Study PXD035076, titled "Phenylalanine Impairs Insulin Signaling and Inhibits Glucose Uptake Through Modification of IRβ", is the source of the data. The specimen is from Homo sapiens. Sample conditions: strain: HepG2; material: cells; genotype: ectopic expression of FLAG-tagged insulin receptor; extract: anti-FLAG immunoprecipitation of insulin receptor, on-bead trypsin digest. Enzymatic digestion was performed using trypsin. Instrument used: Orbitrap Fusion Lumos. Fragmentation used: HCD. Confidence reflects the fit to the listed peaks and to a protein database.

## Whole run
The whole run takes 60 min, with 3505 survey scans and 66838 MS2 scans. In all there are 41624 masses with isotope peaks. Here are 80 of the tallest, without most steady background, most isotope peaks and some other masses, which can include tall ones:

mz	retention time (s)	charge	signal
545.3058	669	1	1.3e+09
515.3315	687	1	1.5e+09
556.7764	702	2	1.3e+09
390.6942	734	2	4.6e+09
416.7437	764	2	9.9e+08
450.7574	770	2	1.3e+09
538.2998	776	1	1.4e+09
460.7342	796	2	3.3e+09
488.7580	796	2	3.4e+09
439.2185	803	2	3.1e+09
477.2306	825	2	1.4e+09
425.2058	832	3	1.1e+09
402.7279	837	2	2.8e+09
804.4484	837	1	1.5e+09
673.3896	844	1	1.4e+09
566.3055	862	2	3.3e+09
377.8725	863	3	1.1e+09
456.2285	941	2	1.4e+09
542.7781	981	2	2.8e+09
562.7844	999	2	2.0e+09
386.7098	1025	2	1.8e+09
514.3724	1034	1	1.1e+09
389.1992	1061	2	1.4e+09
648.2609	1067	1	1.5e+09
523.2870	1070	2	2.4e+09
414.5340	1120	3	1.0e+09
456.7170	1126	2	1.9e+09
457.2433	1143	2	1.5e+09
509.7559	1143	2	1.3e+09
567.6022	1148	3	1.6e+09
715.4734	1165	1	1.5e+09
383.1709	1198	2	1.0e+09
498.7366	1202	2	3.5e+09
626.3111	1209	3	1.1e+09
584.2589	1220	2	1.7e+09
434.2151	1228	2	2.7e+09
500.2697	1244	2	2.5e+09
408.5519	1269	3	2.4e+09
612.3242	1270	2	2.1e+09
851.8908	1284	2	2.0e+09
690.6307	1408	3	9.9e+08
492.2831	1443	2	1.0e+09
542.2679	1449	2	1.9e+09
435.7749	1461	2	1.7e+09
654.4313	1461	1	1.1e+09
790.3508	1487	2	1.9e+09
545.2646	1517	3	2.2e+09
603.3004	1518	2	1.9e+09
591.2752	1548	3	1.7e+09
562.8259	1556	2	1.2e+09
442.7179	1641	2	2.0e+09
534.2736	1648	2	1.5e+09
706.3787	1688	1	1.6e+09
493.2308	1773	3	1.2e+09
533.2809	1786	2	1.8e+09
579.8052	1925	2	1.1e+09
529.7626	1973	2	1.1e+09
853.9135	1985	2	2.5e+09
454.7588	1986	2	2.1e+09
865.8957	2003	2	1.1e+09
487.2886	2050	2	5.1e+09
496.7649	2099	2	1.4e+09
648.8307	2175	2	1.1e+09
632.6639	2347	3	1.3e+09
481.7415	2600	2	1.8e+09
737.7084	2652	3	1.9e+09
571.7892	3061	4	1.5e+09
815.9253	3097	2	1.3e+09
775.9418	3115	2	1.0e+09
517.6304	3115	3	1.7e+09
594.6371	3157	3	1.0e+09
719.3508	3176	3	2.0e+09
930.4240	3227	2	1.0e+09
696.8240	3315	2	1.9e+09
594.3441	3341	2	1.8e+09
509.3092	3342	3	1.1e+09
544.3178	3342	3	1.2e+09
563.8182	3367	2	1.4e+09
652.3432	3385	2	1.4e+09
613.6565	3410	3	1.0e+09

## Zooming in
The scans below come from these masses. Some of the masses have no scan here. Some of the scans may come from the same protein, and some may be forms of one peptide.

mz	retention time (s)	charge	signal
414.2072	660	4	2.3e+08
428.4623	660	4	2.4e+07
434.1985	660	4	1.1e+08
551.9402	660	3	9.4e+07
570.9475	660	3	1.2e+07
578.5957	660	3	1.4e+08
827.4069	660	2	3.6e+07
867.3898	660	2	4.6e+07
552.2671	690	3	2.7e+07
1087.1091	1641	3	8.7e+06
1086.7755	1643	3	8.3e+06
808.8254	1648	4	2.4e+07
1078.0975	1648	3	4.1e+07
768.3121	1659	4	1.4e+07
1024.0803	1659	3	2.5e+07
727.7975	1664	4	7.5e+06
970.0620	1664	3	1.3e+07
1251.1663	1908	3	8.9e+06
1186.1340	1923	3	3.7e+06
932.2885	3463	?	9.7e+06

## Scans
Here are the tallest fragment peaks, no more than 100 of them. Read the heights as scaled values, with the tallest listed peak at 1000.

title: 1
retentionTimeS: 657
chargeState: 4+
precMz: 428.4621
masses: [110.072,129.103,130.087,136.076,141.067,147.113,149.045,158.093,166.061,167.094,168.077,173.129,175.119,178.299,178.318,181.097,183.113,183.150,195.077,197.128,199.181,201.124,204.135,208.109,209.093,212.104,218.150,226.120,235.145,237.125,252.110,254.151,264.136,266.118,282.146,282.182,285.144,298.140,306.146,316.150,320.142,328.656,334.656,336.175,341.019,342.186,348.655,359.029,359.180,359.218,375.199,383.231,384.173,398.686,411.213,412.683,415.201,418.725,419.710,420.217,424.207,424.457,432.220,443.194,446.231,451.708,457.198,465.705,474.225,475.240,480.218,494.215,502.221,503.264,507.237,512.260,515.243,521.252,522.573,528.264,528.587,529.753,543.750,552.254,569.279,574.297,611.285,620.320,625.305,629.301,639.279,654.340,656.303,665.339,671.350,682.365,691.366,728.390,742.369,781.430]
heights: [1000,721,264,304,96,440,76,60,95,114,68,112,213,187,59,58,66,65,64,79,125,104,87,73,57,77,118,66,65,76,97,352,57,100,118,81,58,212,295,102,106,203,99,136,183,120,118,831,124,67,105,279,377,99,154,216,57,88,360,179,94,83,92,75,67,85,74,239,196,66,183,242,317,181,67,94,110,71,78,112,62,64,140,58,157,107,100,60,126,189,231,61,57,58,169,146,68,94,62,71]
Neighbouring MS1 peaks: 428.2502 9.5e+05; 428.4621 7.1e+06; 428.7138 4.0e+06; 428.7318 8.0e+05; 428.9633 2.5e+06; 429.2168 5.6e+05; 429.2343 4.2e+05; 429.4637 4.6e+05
Candidates:
  RQGC(cam)HQYVIH(cam)NNK | 70%
Peak identities:
imm(H): 110.072
y1-18: 129.103
y1: 147.113
b6^2: 384.173
b4: 502.221
imm(Y): 136.076
y1-17: 130.087
b7^2: 465.705
b5: 639.279
a4: 474.225
y4: 569.279
y5: 682.365
b3: 342.186
y8-17^2: 528.264
b8^2: 515.243
b5^2: 320.142
y3: 375.199
a5: 611.285
p-17^4: 424.207
p-17^4 isotope: 424.457
b7-17^2: 457.198
y6: 781.430
y4-17: 552.254
y4^2: 285.144
y5-17: 665.339

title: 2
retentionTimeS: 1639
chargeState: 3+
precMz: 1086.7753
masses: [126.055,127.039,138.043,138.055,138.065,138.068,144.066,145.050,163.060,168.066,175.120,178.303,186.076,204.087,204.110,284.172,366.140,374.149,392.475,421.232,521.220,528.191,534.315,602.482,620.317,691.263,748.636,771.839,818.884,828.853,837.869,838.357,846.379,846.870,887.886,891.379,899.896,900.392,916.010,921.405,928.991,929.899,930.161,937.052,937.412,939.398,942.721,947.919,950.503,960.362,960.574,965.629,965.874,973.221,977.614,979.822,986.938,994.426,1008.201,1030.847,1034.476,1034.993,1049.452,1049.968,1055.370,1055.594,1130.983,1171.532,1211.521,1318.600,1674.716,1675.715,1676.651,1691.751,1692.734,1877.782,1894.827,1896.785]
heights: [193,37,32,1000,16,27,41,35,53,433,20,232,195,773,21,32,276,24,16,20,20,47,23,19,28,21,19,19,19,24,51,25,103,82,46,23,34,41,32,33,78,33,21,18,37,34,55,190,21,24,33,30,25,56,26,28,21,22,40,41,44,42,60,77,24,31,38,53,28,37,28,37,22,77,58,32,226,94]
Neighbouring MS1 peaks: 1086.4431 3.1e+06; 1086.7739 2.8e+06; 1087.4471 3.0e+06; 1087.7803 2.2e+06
Candidates:
  C(cam)VNFSFC(cam)QDLHHK plus an N-glycan near 1566 Da; its composition is open, taking the precursor as the M+1 isotope peak | 90%
Peak identities:
oxonium HexNAc fragment: 138.055
oxonium HexNAc: 204.087
oxonium HexNAc-2H2O: 168.066
oxonium HexHexNAc: 366.140
Y1: 1894.827
oxonium HexNAc-H2O: 186.076
Y1^2: 947.919
Y0^2: 846.379
Y0: 1691.751
Y2^2: 1049.452
y9: 1171.532
oxonium Hex2HexNAc: 528.191
oxonium HexNAc fragment: 144.066
y10: 1318.600
y2: 284.172
b3: 374.149
y4: 534.315
y3: 421.232
b4: 521.220

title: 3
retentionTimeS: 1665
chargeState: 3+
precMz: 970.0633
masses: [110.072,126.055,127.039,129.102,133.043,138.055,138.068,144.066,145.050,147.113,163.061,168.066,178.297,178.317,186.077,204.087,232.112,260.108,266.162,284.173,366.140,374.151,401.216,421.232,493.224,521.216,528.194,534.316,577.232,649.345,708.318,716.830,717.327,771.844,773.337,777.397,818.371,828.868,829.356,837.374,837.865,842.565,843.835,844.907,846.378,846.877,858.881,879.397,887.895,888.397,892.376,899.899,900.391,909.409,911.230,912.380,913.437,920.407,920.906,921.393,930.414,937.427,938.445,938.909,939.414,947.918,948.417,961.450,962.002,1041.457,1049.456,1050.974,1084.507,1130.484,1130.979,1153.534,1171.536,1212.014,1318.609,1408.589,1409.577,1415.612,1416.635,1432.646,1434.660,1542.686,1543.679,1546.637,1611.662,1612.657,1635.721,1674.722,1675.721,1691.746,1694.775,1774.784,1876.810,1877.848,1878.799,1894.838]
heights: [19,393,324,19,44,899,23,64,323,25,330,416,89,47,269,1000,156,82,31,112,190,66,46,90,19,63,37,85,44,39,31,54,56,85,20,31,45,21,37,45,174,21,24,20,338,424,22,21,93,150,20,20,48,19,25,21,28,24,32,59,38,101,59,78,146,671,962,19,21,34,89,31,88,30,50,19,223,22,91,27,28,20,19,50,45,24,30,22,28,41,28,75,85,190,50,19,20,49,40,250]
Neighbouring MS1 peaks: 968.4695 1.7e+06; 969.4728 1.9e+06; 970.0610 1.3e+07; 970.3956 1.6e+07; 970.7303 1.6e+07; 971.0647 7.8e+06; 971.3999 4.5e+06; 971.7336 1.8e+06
Candidates:
  C(cam)VN(HexNAc2Hex5)FSFC(cam)QDLHHK | 90%
Peak identities:
oxonium HexNAc: 204.087
Y1^2 isotope: 948.417
oxonium HexNAc fragment: 138.055
Y1^2: 947.918
Y0^2 isotope: 846.877
oxonium HexNAc-2H2O: 168.066
Y0^2: 846.378
oxonium HexNAc-H2O: 186.077
Y1: 1894.838
y9: 1171.536
Y0: 1691.746
oxonium HexHexNAc: 366.140
a2: 232.112
y2: 284.173
y7: 937.427
y10: 1318.609
y3: 421.232
Y2^2: 1049.456
y8: 1084.507
y4: 534.316
b2: 260.108
b3: 374.151
oxonium HexNAc fragment: 144.066
b4: 521.216
y11^2 isotope: 717.327
y11^2: 716.830
Y3^2 isotope: 1130.979
y11: 1432.646
a1: 133.043
y5: 649.345
oxonium Hex2HexNAc: 528.194
y6: 777.397
y11-17^2: 708.318
y2-18: 266.162
Y3^2: 1130.484
b11: 1408.589
y1: 147.113
y7-17: 920.407
b12^2: 773.337
y11-17: 1415.612
a4: 493.224
y9-18: 1153.534
imm(H): 110.072
y1-18: 129.102

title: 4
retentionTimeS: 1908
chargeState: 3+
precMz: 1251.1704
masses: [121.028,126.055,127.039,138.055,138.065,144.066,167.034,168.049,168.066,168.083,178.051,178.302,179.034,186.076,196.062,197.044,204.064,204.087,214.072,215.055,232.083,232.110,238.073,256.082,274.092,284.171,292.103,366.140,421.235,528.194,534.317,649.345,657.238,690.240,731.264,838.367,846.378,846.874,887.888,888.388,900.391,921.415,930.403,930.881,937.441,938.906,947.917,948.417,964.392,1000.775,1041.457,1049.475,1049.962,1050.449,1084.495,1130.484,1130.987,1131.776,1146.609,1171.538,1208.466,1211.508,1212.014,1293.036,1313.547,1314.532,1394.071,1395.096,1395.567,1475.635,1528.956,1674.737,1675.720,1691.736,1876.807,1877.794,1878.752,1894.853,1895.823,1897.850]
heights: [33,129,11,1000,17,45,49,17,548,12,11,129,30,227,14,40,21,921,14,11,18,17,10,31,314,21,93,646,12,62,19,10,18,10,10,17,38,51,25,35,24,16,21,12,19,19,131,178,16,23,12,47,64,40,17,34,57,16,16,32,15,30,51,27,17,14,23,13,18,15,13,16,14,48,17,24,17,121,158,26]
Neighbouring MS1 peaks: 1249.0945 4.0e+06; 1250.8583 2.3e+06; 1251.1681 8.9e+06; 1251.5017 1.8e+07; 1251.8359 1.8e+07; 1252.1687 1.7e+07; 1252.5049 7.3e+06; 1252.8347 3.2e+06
Candidates:
  C(cam)VNFSFC(cam)QDLHHK with an N-glycan of about 2060 Da, composition not settled | 90%
Peak identities:
oxonium HexNAc fragment: 138.055
oxonium HexNAc: 204.087
oxonium HexHexNAc: 366.140
oxonium HexNAc-2H2O: 168.066
oxonium NeuAc-H2O: 274.092
oxonium HexNAc-H2O: 186.076
Y1^2 isotope: 948.417
Y1^2: 947.917
Y1: 1894.853
oxonium NeuAc: 292.103
oxonium Hex2HexNAc: 528.194
Y3^2 isotope: 1130.987
Y4^2 isotope: 1212.014
Y0^2 isotope: 846.874
Y0: 1691.736
Y2^2: 1049.475
oxonium HexNAc fragment: 144.066
Y0^2: 846.378
Y3^2: 1130.484
y9: 1171.538
Y4^2: 1211.508
y2: 284.171
y4: 534.317
y7: 937.441
oxonium HexHexNAcNeuAc: 657.238
a2: 232.110
y8: 1084.495
y3: 421.235
y5: 649.345

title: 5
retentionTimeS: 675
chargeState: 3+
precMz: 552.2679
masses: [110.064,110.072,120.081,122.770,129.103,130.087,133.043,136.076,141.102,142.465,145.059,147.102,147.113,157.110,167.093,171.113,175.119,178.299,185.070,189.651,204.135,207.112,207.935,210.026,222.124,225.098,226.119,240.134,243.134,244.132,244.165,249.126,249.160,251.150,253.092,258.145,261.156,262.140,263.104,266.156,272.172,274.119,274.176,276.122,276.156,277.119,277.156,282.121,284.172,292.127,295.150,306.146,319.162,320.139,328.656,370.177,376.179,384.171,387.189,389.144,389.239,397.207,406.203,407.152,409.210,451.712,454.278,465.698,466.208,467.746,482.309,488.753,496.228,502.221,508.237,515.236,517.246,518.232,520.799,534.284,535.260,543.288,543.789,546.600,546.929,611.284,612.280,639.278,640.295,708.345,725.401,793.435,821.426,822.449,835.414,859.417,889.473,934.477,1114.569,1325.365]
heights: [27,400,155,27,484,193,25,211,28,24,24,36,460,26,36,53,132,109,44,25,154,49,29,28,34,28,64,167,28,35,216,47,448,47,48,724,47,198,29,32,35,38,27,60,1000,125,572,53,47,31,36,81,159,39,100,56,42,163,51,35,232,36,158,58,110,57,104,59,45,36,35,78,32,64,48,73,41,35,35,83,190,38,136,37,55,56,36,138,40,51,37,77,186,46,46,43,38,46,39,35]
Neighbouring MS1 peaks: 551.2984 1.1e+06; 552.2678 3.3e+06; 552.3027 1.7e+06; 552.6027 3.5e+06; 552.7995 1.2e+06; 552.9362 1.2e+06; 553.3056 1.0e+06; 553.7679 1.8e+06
Candidates:
  RQGC(cam)HQYVIHNN(deam)K | 70%
  RQGC(cam)HQYVIHN(deam)NK | 25%
The peaks do not settle the modification site.
Peak identities under the best match:
y1-18: 129.103
y1: 147.113
imm(H): 110.072
imm(Y): 136.076
y2: 262.140
y1-17: 130.087
b6^2: 384.171
b5: 639.278
b8^2: 515.236
b4: 502.221
b7^2: 465.698
a5: 611.284
y3: 376.179
b5^2: 320.139
p-17^3: 546.600
y6: 725.401
imm(C(cam)): 133.043

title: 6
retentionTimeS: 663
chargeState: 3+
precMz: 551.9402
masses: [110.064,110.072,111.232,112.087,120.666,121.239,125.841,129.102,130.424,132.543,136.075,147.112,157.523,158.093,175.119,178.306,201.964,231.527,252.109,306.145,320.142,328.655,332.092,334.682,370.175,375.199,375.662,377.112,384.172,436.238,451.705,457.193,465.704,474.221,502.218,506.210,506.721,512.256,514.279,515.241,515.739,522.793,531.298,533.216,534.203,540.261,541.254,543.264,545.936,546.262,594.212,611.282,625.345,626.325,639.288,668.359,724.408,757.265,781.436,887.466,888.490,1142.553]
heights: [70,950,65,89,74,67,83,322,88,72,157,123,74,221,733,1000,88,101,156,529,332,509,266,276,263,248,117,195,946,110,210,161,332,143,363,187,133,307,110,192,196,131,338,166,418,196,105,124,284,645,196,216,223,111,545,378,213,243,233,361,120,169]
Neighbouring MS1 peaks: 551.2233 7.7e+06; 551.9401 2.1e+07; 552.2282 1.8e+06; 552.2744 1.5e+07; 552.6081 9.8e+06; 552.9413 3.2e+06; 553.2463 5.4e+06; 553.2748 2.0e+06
Candidates:
  RQGC(cam)HQYVIHNNK | 99%
Peak identities:
imm(H): 110.072
b6^2: 384.172
p-17^3: 546.262
b5: 639.288
b4: 502.218
y7: 887.466
b5^2: 320.142
b7^2: 465.704
y1-18: 129.102
y4: 512.256
p-18^3: 545.936
y3: 375.199
y5: 625.345
a5: 611.282
y6: 724.408
b8^2 isotope: 515.739
b8^2: 515.241
b9: 1142.553
b7-17^2: 457.193
imm(Y): 136.075
internal-HN: 252.109
a4: 474.221
b8-17^2: 506.721
y1: 147.112
b6-17^2: 375.662
imm(R-17): 112.087

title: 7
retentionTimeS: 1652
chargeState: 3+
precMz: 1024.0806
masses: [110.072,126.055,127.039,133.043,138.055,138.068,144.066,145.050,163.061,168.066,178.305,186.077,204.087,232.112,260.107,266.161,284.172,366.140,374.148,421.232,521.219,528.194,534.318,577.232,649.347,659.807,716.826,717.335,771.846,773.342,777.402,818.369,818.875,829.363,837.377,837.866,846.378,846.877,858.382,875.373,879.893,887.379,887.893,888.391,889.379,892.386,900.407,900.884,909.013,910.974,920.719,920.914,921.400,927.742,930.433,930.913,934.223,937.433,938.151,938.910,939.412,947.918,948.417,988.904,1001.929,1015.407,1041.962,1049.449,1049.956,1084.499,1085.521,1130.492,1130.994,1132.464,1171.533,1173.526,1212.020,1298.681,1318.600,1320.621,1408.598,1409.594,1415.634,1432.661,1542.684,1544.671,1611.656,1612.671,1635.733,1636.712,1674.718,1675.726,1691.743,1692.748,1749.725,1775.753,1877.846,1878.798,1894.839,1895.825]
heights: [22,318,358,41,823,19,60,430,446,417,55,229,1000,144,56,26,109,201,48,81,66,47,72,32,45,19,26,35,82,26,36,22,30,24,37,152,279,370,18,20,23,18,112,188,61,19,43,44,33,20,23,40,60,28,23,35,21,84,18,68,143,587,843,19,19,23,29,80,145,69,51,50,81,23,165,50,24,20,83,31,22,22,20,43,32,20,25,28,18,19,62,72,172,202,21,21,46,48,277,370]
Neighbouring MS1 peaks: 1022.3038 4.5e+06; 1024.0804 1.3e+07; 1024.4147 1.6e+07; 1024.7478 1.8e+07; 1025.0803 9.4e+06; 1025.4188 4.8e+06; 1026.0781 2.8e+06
Candidates:
  C(cam)VN(HexNAc2Hex6)FSFC(cam)QDLHHK | 90%
Peak identities:
oxonium HexNAc: 204.087
Y1^2 isotope: 948.417
oxonium HexNAc fragment: 138.055
Y1^2: 947.918
oxonium HexNAc-2H2O: 168.066
Y0^2 isotope: 846.877
Y0^2: 846.378
Y1: 1894.839
oxonium HexNAc-H2O: 186.077
Y0 isotope: 1692.748
oxonium HexHexNAc: 366.140
Y0: 1691.743
y9: 1171.533
Y2^2 isotope: 1049.956
a2: 232.112
y2: 284.172
y7: 937.433
y10: 1318.600
Y3^2 isotope: 1130.994
y3: 421.232
Y2^2: 1049.449
y4: 534.318
y8: 1084.499
b4: 521.219
oxonium HexNAc fragment: 144.066
b2: 260.107
Y3^2: 1130.492
b3: 374.148
oxonium Hex2HexNAc: 528.194
y5: 649.347
a1: 133.043
y6: 777.402
y11^2 isotope: 717.335
y2-18: 266.161
y11^2: 716.826
imm(H): 110.072
y11-17: 1415.634
y10^2: 659.807

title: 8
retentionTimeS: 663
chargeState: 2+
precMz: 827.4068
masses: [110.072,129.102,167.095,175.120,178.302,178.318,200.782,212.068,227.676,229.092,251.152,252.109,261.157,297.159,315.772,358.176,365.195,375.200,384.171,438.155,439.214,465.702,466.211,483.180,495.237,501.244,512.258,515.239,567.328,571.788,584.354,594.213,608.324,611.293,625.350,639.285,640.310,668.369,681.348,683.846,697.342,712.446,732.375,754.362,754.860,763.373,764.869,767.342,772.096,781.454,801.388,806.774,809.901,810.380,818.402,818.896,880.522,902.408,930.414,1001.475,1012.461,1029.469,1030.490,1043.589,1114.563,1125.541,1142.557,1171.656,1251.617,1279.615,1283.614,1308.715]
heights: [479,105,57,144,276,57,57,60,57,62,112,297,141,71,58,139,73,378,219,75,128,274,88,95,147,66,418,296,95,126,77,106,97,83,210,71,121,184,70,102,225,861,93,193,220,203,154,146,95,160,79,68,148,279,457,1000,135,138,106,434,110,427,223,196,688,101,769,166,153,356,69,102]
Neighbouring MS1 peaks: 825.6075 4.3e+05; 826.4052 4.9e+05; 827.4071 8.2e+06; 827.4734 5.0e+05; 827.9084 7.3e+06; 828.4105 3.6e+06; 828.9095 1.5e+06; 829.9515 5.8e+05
The same neutral mass as scan 6, in a different charge state and at about the same time. Shared peaks include scan 6's b5, b6^2, b7^2, b8^2, b9, y3, y4 and y5.
Candidates:
  RQGC(cam)HQYVIHNNK | 99%
Peak identities:
p-17^2: 818.896
b9: 1142.557
a9: 1114.563
imm(H): 110.072
p-18^2: 818.402
a8: 1001.475
b8: 1029.469
y4: 512.258
y3: 375.200
b10: 1279.615
internal-HN: 252.109
b8^2: 515.239
b7^2: 465.702
b11^2: 697.342
b12^2 isotope: 754.860
b6^2: 384.171
y5: 625.350
b12^2: 754.362
a10: 1251.617
y4-17: 495.237
b6: 767.342
y2: 261.157
y3-17: 358.176
a7: 902.408
b9^2: 571.788
b10^2: 640.310
internal-IH: 251.152
b8-17: 1012.461
b7: 930.414
y1-18: 129.102
b9-17: 1125.541
y5-17: 608.324
internal-QGC(cam)H: 483.180
internal-IHN: 365.195
b5: 639.285
internal-NN: 229.092

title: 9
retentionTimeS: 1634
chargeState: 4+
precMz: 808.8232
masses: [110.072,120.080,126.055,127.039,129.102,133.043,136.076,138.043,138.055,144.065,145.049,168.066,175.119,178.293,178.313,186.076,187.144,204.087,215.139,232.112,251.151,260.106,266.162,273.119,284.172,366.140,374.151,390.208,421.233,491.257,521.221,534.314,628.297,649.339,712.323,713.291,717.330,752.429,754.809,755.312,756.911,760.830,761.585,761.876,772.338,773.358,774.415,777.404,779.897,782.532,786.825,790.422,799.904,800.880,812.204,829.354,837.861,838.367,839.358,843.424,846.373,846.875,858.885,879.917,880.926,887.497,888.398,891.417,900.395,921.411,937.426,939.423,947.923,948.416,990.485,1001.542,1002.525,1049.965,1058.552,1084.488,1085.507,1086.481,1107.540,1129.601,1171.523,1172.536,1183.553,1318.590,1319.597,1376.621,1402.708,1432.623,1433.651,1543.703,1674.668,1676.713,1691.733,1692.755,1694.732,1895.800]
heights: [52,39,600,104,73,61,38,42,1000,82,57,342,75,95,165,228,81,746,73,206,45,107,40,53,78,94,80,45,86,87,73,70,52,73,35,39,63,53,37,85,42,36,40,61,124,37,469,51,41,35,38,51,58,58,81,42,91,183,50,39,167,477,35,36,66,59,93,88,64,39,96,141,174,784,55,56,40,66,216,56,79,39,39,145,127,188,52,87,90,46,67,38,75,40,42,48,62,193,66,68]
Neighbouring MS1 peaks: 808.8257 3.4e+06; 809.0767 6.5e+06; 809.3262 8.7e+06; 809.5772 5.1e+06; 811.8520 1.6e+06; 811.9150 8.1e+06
Candidates:
  C(cam)VN(HexNAc2Hex7)FSFC(cam)QDLHHK | 90%
Peak identities:
oxonium HexNAc fragment: 138.055
oxonium HexNAc: 204.087
oxonium HexNAc-2H2O: 168.066
oxonium HexNAc-H2O: 186.076
a2: 232.112
Y1^2: 947.923
Y0^2: 846.373
y9: 1171.523
b2: 260.106
y7: 937.426
oxonium HexHexNAc: 366.140
y10 isotope: 1319.597
y10: 1318.590
y3: 421.233
b6: 755.312
oxonium HexNAc fragment: 144.065
b3: 374.151
y2: 284.172
b4: 521.221
y5: 649.339
y1-18: 129.102
y4: 534.314
Y0: 1691.733
a1: 133.043
y8: 1084.488
imm(H): 110.072
y6: 777.404
y2-18: 266.162
imm(F): 120.080
y11: 1432.623

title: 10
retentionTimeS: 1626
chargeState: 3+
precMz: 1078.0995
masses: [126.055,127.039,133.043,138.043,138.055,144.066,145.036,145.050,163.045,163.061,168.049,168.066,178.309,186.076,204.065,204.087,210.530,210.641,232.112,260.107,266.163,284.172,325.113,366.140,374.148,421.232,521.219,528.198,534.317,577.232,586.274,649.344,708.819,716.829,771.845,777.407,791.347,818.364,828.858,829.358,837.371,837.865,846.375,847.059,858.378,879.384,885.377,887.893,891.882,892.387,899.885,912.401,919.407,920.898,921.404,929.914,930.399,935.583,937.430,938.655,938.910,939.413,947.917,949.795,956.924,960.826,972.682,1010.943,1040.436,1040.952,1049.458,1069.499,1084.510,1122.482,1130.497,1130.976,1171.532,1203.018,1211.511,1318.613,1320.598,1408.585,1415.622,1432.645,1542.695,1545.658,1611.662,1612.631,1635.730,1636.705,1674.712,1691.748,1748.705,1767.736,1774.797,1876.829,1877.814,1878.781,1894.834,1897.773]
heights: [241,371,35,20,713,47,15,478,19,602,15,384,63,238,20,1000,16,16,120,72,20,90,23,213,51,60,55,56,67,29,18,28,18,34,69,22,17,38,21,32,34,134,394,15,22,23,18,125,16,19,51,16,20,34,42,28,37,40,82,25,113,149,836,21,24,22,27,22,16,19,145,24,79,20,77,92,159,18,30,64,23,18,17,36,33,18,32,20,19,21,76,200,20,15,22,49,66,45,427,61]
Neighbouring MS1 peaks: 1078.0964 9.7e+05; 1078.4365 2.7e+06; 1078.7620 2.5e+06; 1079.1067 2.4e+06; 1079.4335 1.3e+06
Candidates:
  C(cam)VN(HexNAc2Hex7)FSFC(cam)QDLHHK | 90%
Peak identities:
oxonium HexNAc: 204.087
Y1^2: 947.917
oxonium HexNAc fragment: 138.055
Y1: 1894.834
Y0^2: 846.375
oxonium HexNAc-2H2O: 168.066
oxonium HexNAc-H2O: 186.076
oxonium HexHexNAc: 366.140
Y0: 1691.748
y9: 1171.532
Y2^2: 1049.458
a2: 232.112
y2: 284.172
y7: 937.430
y8: 1084.510
Y3^2: 1130.497
b2: 260.107
y4: 534.317
y10: 1318.613
y3: 421.232
oxonium Hex2HexNAc: 528.198
b4: 521.219
b3: 374.148
oxonium HexNAc fragment: 144.066
y11: 1432.645
a1: 133.043
y11^2: 716.829
Y4^2: 1211.511
y5: 649.344
y6: 777.407
y2-18: 266.163
y9^2: 586.274
b12: 1545.658
b11: 1408.585
y11-17: 1415.622

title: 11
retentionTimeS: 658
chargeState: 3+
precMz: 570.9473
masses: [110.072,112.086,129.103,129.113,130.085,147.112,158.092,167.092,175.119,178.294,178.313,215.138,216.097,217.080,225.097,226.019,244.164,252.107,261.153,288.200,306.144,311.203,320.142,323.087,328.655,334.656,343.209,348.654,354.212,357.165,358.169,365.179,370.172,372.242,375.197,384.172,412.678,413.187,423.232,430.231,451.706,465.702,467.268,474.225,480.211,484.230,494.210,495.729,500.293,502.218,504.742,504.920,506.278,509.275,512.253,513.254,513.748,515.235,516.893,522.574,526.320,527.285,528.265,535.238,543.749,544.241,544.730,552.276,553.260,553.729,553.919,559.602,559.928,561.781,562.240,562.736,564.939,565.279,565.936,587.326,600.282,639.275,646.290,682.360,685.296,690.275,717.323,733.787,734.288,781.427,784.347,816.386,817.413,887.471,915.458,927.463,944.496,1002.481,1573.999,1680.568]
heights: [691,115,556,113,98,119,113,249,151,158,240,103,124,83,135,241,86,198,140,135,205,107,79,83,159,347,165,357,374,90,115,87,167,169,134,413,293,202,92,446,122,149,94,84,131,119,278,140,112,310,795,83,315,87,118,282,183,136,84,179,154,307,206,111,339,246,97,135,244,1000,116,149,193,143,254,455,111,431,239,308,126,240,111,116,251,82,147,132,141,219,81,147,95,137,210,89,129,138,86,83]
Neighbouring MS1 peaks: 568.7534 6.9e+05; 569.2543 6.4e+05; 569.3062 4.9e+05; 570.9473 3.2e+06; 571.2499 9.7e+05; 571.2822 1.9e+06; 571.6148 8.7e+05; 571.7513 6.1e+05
Candidates: unknown

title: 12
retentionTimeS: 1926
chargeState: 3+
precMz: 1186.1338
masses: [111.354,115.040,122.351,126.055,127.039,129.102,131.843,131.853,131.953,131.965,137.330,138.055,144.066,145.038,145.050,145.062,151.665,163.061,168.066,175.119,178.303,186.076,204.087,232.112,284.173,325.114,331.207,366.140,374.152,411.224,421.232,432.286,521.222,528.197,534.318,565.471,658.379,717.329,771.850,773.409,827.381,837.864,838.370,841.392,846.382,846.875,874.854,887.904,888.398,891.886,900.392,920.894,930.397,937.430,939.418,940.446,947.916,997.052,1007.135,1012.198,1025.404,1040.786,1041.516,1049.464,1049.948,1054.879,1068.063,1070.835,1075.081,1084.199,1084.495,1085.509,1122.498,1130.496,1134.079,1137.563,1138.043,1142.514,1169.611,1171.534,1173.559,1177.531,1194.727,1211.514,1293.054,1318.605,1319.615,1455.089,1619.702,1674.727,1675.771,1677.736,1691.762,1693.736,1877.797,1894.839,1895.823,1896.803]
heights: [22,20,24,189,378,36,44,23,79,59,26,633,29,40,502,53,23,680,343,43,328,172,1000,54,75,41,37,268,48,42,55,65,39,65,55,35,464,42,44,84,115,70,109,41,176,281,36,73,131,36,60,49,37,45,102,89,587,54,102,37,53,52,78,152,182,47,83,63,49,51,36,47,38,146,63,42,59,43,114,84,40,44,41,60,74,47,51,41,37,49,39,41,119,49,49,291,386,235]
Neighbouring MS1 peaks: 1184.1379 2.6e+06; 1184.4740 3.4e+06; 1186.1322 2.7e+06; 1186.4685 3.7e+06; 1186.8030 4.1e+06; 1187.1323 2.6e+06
Candidates:
  C(cam)VN(HexNAc2Hex9)FSFC(cam)QDLHHK | 90%
Peak identities:
oxonium HexNAc: 204.087
oxonium HexNAc fragment: 138.055
Y1^2: 947.916
oxonium HexNAc-2H2O: 168.066
Y1: 1894.839
oxonium HexHexNAc: 366.140
Y0^2: 846.382
oxonium HexNAc-H2O: 186.076
Y2^2: 1049.464
Y3^2: 1130.496
Y0: 1691.762
y9: 1171.534
y2: 284.173
oxonium Hex2HexNAc: 528.197
Y4^2: 1211.514
y4: 534.318
y3: 421.232
a2: 232.112
b8-18: 1025.404
y10 isotope: 1319.615
b3: 374.152
y10: 1318.605
y7: 937.430
b4: 521.222
y8: 1084.495
y1-18: 129.102
oxonium HexNAc fragment: 144.066

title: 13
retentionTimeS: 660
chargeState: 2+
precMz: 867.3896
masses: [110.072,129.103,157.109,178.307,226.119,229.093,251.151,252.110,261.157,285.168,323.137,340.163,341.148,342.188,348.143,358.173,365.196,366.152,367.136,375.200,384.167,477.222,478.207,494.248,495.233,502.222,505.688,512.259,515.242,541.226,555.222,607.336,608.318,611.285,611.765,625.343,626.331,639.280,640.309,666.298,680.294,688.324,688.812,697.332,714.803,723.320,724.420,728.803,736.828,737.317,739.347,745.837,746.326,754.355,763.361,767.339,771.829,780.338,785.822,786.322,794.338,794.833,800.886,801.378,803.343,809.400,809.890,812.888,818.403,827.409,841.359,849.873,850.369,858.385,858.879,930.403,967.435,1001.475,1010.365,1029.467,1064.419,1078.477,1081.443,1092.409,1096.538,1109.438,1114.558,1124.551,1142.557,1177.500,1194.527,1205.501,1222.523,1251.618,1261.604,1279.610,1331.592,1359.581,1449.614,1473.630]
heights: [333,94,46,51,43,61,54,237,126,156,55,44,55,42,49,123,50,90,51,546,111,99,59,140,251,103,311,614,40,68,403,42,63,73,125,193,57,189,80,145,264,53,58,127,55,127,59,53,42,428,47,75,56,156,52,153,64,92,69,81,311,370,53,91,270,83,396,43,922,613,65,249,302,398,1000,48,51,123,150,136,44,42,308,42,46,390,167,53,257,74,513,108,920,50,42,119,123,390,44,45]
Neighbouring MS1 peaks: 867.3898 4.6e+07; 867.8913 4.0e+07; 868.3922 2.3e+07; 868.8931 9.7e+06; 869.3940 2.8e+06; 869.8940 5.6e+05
Compared with scan 8, this peptide measures about 79.97 Da heavier. Recurring here: scan 8's b5, b6, y2, y3, y4 and y5. Shifted by that mass, divided by the ion's charge: scan 8's b7 to 1010.365, b7^2 to 505.688, b8 to 1109.438, b8^2 to 555.222, b9 to 1222.523.
Candidates:
  RQGC(cam)HQY(ph)VIHNNK | 99%
Peak identities:
p-17^2: 858.879
p-98^2: 818.403
b9: 1222.523
y4: 512.259
y3: 375.200
a9: 1194.527
b11^2: 737.317
b8^2: 555.222
p-18^2: 858.385
b10: 1359.581
b8: 1109.438
b12^2 isotope: 794.833
imm(H): 110.072
b7^2: 505.688
b12^2: 794.338
a8: 1081.443
b10^2: 680.294
y4-17: 495.233
internal-HN: 252.110
y5: 625.343
b5: 639.280
b2: 285.168
b6: 767.339
b7: 1010.365
y4-18: 494.248
y2: 261.157
b9^2: 611.765
y3-17: 358.173
a10: 1331.592
b9-17: 1205.501
b4: 502.222
y1-18: 129.103
internal-HNN: 366.152
b12-17^2 isotope: 786.322
a5: 611.285
b12-17^2: 785.822
y5-17: 608.318
internal-NN: 229.093
internal-IH: 251.151
b11-17^2: 728.803
y7: 967.435
internal-IHN: 365.196
a6: 739.347
b11: 1473.630
y11: 1449.614
b3: 342.188
y8-17: 1078.477
b8-17: 1092.409

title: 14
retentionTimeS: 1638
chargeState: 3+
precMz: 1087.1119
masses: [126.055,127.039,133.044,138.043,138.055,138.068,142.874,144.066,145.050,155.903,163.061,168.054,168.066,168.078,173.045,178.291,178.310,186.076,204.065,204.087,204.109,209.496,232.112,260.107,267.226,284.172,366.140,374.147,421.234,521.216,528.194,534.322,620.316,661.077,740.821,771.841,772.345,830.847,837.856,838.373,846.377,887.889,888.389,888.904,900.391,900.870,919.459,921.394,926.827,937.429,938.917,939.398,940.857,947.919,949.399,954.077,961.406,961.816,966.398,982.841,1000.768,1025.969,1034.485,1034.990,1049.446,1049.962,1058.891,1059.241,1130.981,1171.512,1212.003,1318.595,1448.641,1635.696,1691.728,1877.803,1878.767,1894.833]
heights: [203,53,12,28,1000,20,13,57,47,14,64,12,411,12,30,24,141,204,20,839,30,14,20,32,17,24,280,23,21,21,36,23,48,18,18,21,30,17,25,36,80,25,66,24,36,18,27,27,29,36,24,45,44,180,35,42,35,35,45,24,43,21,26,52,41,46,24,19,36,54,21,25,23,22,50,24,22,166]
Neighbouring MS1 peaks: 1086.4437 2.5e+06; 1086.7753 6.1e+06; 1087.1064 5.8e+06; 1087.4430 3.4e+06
Candidates:
  C(cam)VNFSFC(cam)QDLHHK, glycosylated (about 1566 Da of glycan, composition uncertain), taking the precursor as the M+2 isotope peak | 90%
Peak identities:
oxonium HexNAc fragment: 138.055
oxonium HexNAc: 204.087
oxonium HexNAc-2H2O: 168.066
oxonium HexHexNAc: 366.140
oxonium HexNAc-H2O: 186.076
Y1^2: 947.919
Y1: 1894.833
Y0^2: 846.377
oxonium HexNAc fragment: 144.066
y9: 1171.512
Y0: 1691.728
Y2^2: 1049.446
oxonium Hex2HexNAc: 528.194
y7: 937.429
b2: 260.107
y10: 1318.595
y2: 284.172
y4: 534.322
b3: 374.147
b4: 521.216
y3: 421.234
a2: 232.112
a1: 133.044

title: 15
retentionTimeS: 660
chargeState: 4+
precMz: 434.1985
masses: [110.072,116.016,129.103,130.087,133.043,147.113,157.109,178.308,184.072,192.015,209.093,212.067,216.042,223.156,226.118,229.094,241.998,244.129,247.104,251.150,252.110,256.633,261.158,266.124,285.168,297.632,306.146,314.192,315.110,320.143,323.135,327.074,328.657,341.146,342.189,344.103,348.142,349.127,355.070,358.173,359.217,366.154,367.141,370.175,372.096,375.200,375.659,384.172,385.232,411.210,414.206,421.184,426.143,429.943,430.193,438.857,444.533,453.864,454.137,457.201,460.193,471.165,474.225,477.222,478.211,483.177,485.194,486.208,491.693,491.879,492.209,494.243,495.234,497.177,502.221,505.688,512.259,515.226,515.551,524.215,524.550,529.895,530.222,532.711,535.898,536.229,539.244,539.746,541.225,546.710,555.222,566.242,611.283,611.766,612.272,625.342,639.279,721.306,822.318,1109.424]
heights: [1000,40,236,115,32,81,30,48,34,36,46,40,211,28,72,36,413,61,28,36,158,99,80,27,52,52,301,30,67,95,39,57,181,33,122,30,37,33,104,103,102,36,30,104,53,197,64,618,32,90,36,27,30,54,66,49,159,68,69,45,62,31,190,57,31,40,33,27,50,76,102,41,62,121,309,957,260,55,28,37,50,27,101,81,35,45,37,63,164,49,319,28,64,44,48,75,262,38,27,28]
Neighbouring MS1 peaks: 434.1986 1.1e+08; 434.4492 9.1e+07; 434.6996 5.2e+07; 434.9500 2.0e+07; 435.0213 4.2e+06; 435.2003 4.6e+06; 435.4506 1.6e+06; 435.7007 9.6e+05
Same neutral mass as scan 13, in a different charge state and at about the same time. The peaks in common include that scan's b5, b7^2, b8^2, b9^2, y2, y3, y4 and y5.
Candidates:
  RQGC(cam)HQY(ph)VIHNNK | 99%
Peak identities:
imm(H): 110.072
b7^2: 505.688
b6^2: 384.172
b8^2: 555.222
b4: 502.221
b5: 639.279
y4: 512.259
y1-18: 129.103
imm(Y(ph)): 216.042
y3: 375.200
a4: 474.225
internal-HN: 252.110
b3: 342.189
b7-17^2: 497.177
y1-17: 130.087
y3-17: 358.173
b11^3 isotope: 492.209
y4^2: 256.633
b5^2: 320.143
y1: 147.113
y2: 261.158
b11^3: 491.879
y5: 625.342
b10^3: 453.864
p-17^4 isotope: 430.193
a5: 611.283
b6-17^2: 375.659
y8-17^2: 539.746
y4-17: 495.234
y2-17: 244.129
p-17^4: 429.943
internal-QY(ph): 372.096
b2: 285.168
b8-17^2: 546.710
b9^2 isotope: 612.272
b9^2: 611.766
internal-QGC(cam)H: 483.177
internal-HNN: 366.154
internal-NN: 229.094
internal-IH: 251.150
b4-17: 485.194
imm(C(cam)): 133.043
internal-QY(ph)V: 471.165
internal-QY(ph)-28: 344.103
a3: 314.192
internal-IH-28: 223.156
b12^3: 529.895
internal-HQ: 266.124

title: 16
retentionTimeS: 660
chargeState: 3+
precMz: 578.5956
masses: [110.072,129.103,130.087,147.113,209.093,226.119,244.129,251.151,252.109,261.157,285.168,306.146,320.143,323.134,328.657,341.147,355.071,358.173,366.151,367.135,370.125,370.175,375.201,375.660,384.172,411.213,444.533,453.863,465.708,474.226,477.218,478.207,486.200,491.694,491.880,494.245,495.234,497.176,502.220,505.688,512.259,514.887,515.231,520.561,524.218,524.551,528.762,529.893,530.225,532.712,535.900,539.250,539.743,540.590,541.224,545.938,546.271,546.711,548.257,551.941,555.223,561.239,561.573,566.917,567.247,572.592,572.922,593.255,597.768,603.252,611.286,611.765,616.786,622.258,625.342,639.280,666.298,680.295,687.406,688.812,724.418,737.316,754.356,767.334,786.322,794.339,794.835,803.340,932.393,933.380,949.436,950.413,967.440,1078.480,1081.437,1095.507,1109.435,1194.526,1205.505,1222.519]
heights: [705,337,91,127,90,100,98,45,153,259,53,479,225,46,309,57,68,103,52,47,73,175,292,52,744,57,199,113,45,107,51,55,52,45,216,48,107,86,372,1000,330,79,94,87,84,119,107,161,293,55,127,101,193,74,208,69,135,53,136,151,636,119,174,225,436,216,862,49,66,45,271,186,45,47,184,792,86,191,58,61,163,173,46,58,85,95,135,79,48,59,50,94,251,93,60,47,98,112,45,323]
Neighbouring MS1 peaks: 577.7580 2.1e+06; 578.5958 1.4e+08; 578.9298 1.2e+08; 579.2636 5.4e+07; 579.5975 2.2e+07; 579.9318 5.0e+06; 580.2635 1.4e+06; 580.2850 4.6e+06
The same neutral mass as scan 15, in a different charge state and at about the same time. Shared peaks include scan 15's b7^2, b8^2, b9^2, y1, y2, y3, y4 and y5.
Candidates:
  RQGC(cam)HQY(ph)VIHNNK | 99%
Peak identities:
b7^2: 505.688
p-17^3: 572.922
b5: 639.280
b6^2: 384.172
imm(H): 110.072
b8^2: 555.223
b4: 502.220
y1-18: 129.103
y4: 512.259
b9: 1222.519
y3: 375.201
a5: 611.286
y2: 261.157
y7: 967.440
b5^2: 320.143
p-18^3: 572.592
y8-17^2: 539.743
b10^2: 680.295
b9^2: 611.765
y5: 625.342
b11^2: 737.316
y6: 724.418
internal-HN: 252.109
y8^2: 548.257
b12^2 isotope: 794.835
p-98^3 isotope: 546.271
y1: 147.113
a9: 1194.526
a4: 474.226
y4-17: 495.234
y3-17: 358.173
b8: 1109.435
y2-17: 244.129
b12^2: 794.339
y7-17: 950.413
y8-17: 1078.480
y1-17: 130.087
b7-17^2: 497.176
p-98^3: 545.938
a8: 1081.437
b6: 767.334
b2: 285.168
b8-17^2: 546.711
internal-HNN: 366.151
b6-17^2: 375.660
y4-18: 494.245
y8: 1095.507
b5-17: 622.258
b9-17^2: 603.252
internal-IH: 251.151
y9^2: 616.786
b9-17: 1205.505

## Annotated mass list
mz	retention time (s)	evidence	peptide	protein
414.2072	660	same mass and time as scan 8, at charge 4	RQGC(cam)HQYVIHNNK	INSR
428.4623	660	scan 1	RQGC(cam)HQYVIH(cam)NNK (uncertain)	INSR, if the peptide is right
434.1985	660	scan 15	RQGC(cam)HQY(ph)VIHNNK	INSR
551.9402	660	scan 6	RQGC(cam)HQYVIHNNK	INSR
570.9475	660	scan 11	no label	-
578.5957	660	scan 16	RQGC(cam)HQY(ph)VIHNNK	INSR
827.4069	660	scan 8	RQGC(cam)HQYVIHNNK	INSR
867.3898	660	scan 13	RQGC(cam)HQY(ph)VIHNNK	INSR
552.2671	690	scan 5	RQGC(cam)HQYVIHNN(deam)K (site uncertain)	INSR
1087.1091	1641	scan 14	C(cam)VNFSFC(cam)QDLHHK carrying about 1566 Da of N-glycan of unsettled composition, taking the precursor as the M+2 isotope peak	INSR
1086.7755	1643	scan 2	C(cam)VNFSFC(cam)QDLHHK, glycosylated (about 1566 Da of glycan, composition uncertain), taking the precursor as the M+1 isotope peak	INSR
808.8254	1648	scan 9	C(cam)VN(HexNAc2Hex7)FSFC(cam)QDLHHK	INSR
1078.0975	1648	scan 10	C(cam)VN(HexNAc2Hex7)FSFC(cam)QDLHHK	INSR
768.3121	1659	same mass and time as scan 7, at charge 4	C(cam)VN(HexNAc2Hex6)FSFC(cam)QDLHHK	INSR
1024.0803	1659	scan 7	C(cam)VN(HexNAc2Hex6)FSFC(cam)QDLHHK	INSR
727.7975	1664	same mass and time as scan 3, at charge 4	C(cam)VN(HexNAc2Hex5)FSFC(cam)QDLHHK	INSR
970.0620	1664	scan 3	C(cam)VN(HexNAc2Hex5)FSFC(cam)QDLHHK	INSR
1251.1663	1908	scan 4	C(cam)VNFSFC(cam)QDLHHK carrying about 2060 Da of N-glycan of unsettled composition	INSR
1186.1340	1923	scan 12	C(cam)VN(HexNAc2Hex9)FSFC(cam)QDLHHK	INSR
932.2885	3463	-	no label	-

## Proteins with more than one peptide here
- Scans 2, 3, 4, 5, 6, 7, 8, 9, 10, 12, 13, 14, 15 and 16: 2 peptides of Insulin receptor (INSR, P06213). These scans cover residues 280-292 and 298-310 of its 1382 residues. Scan 1 may belong here too.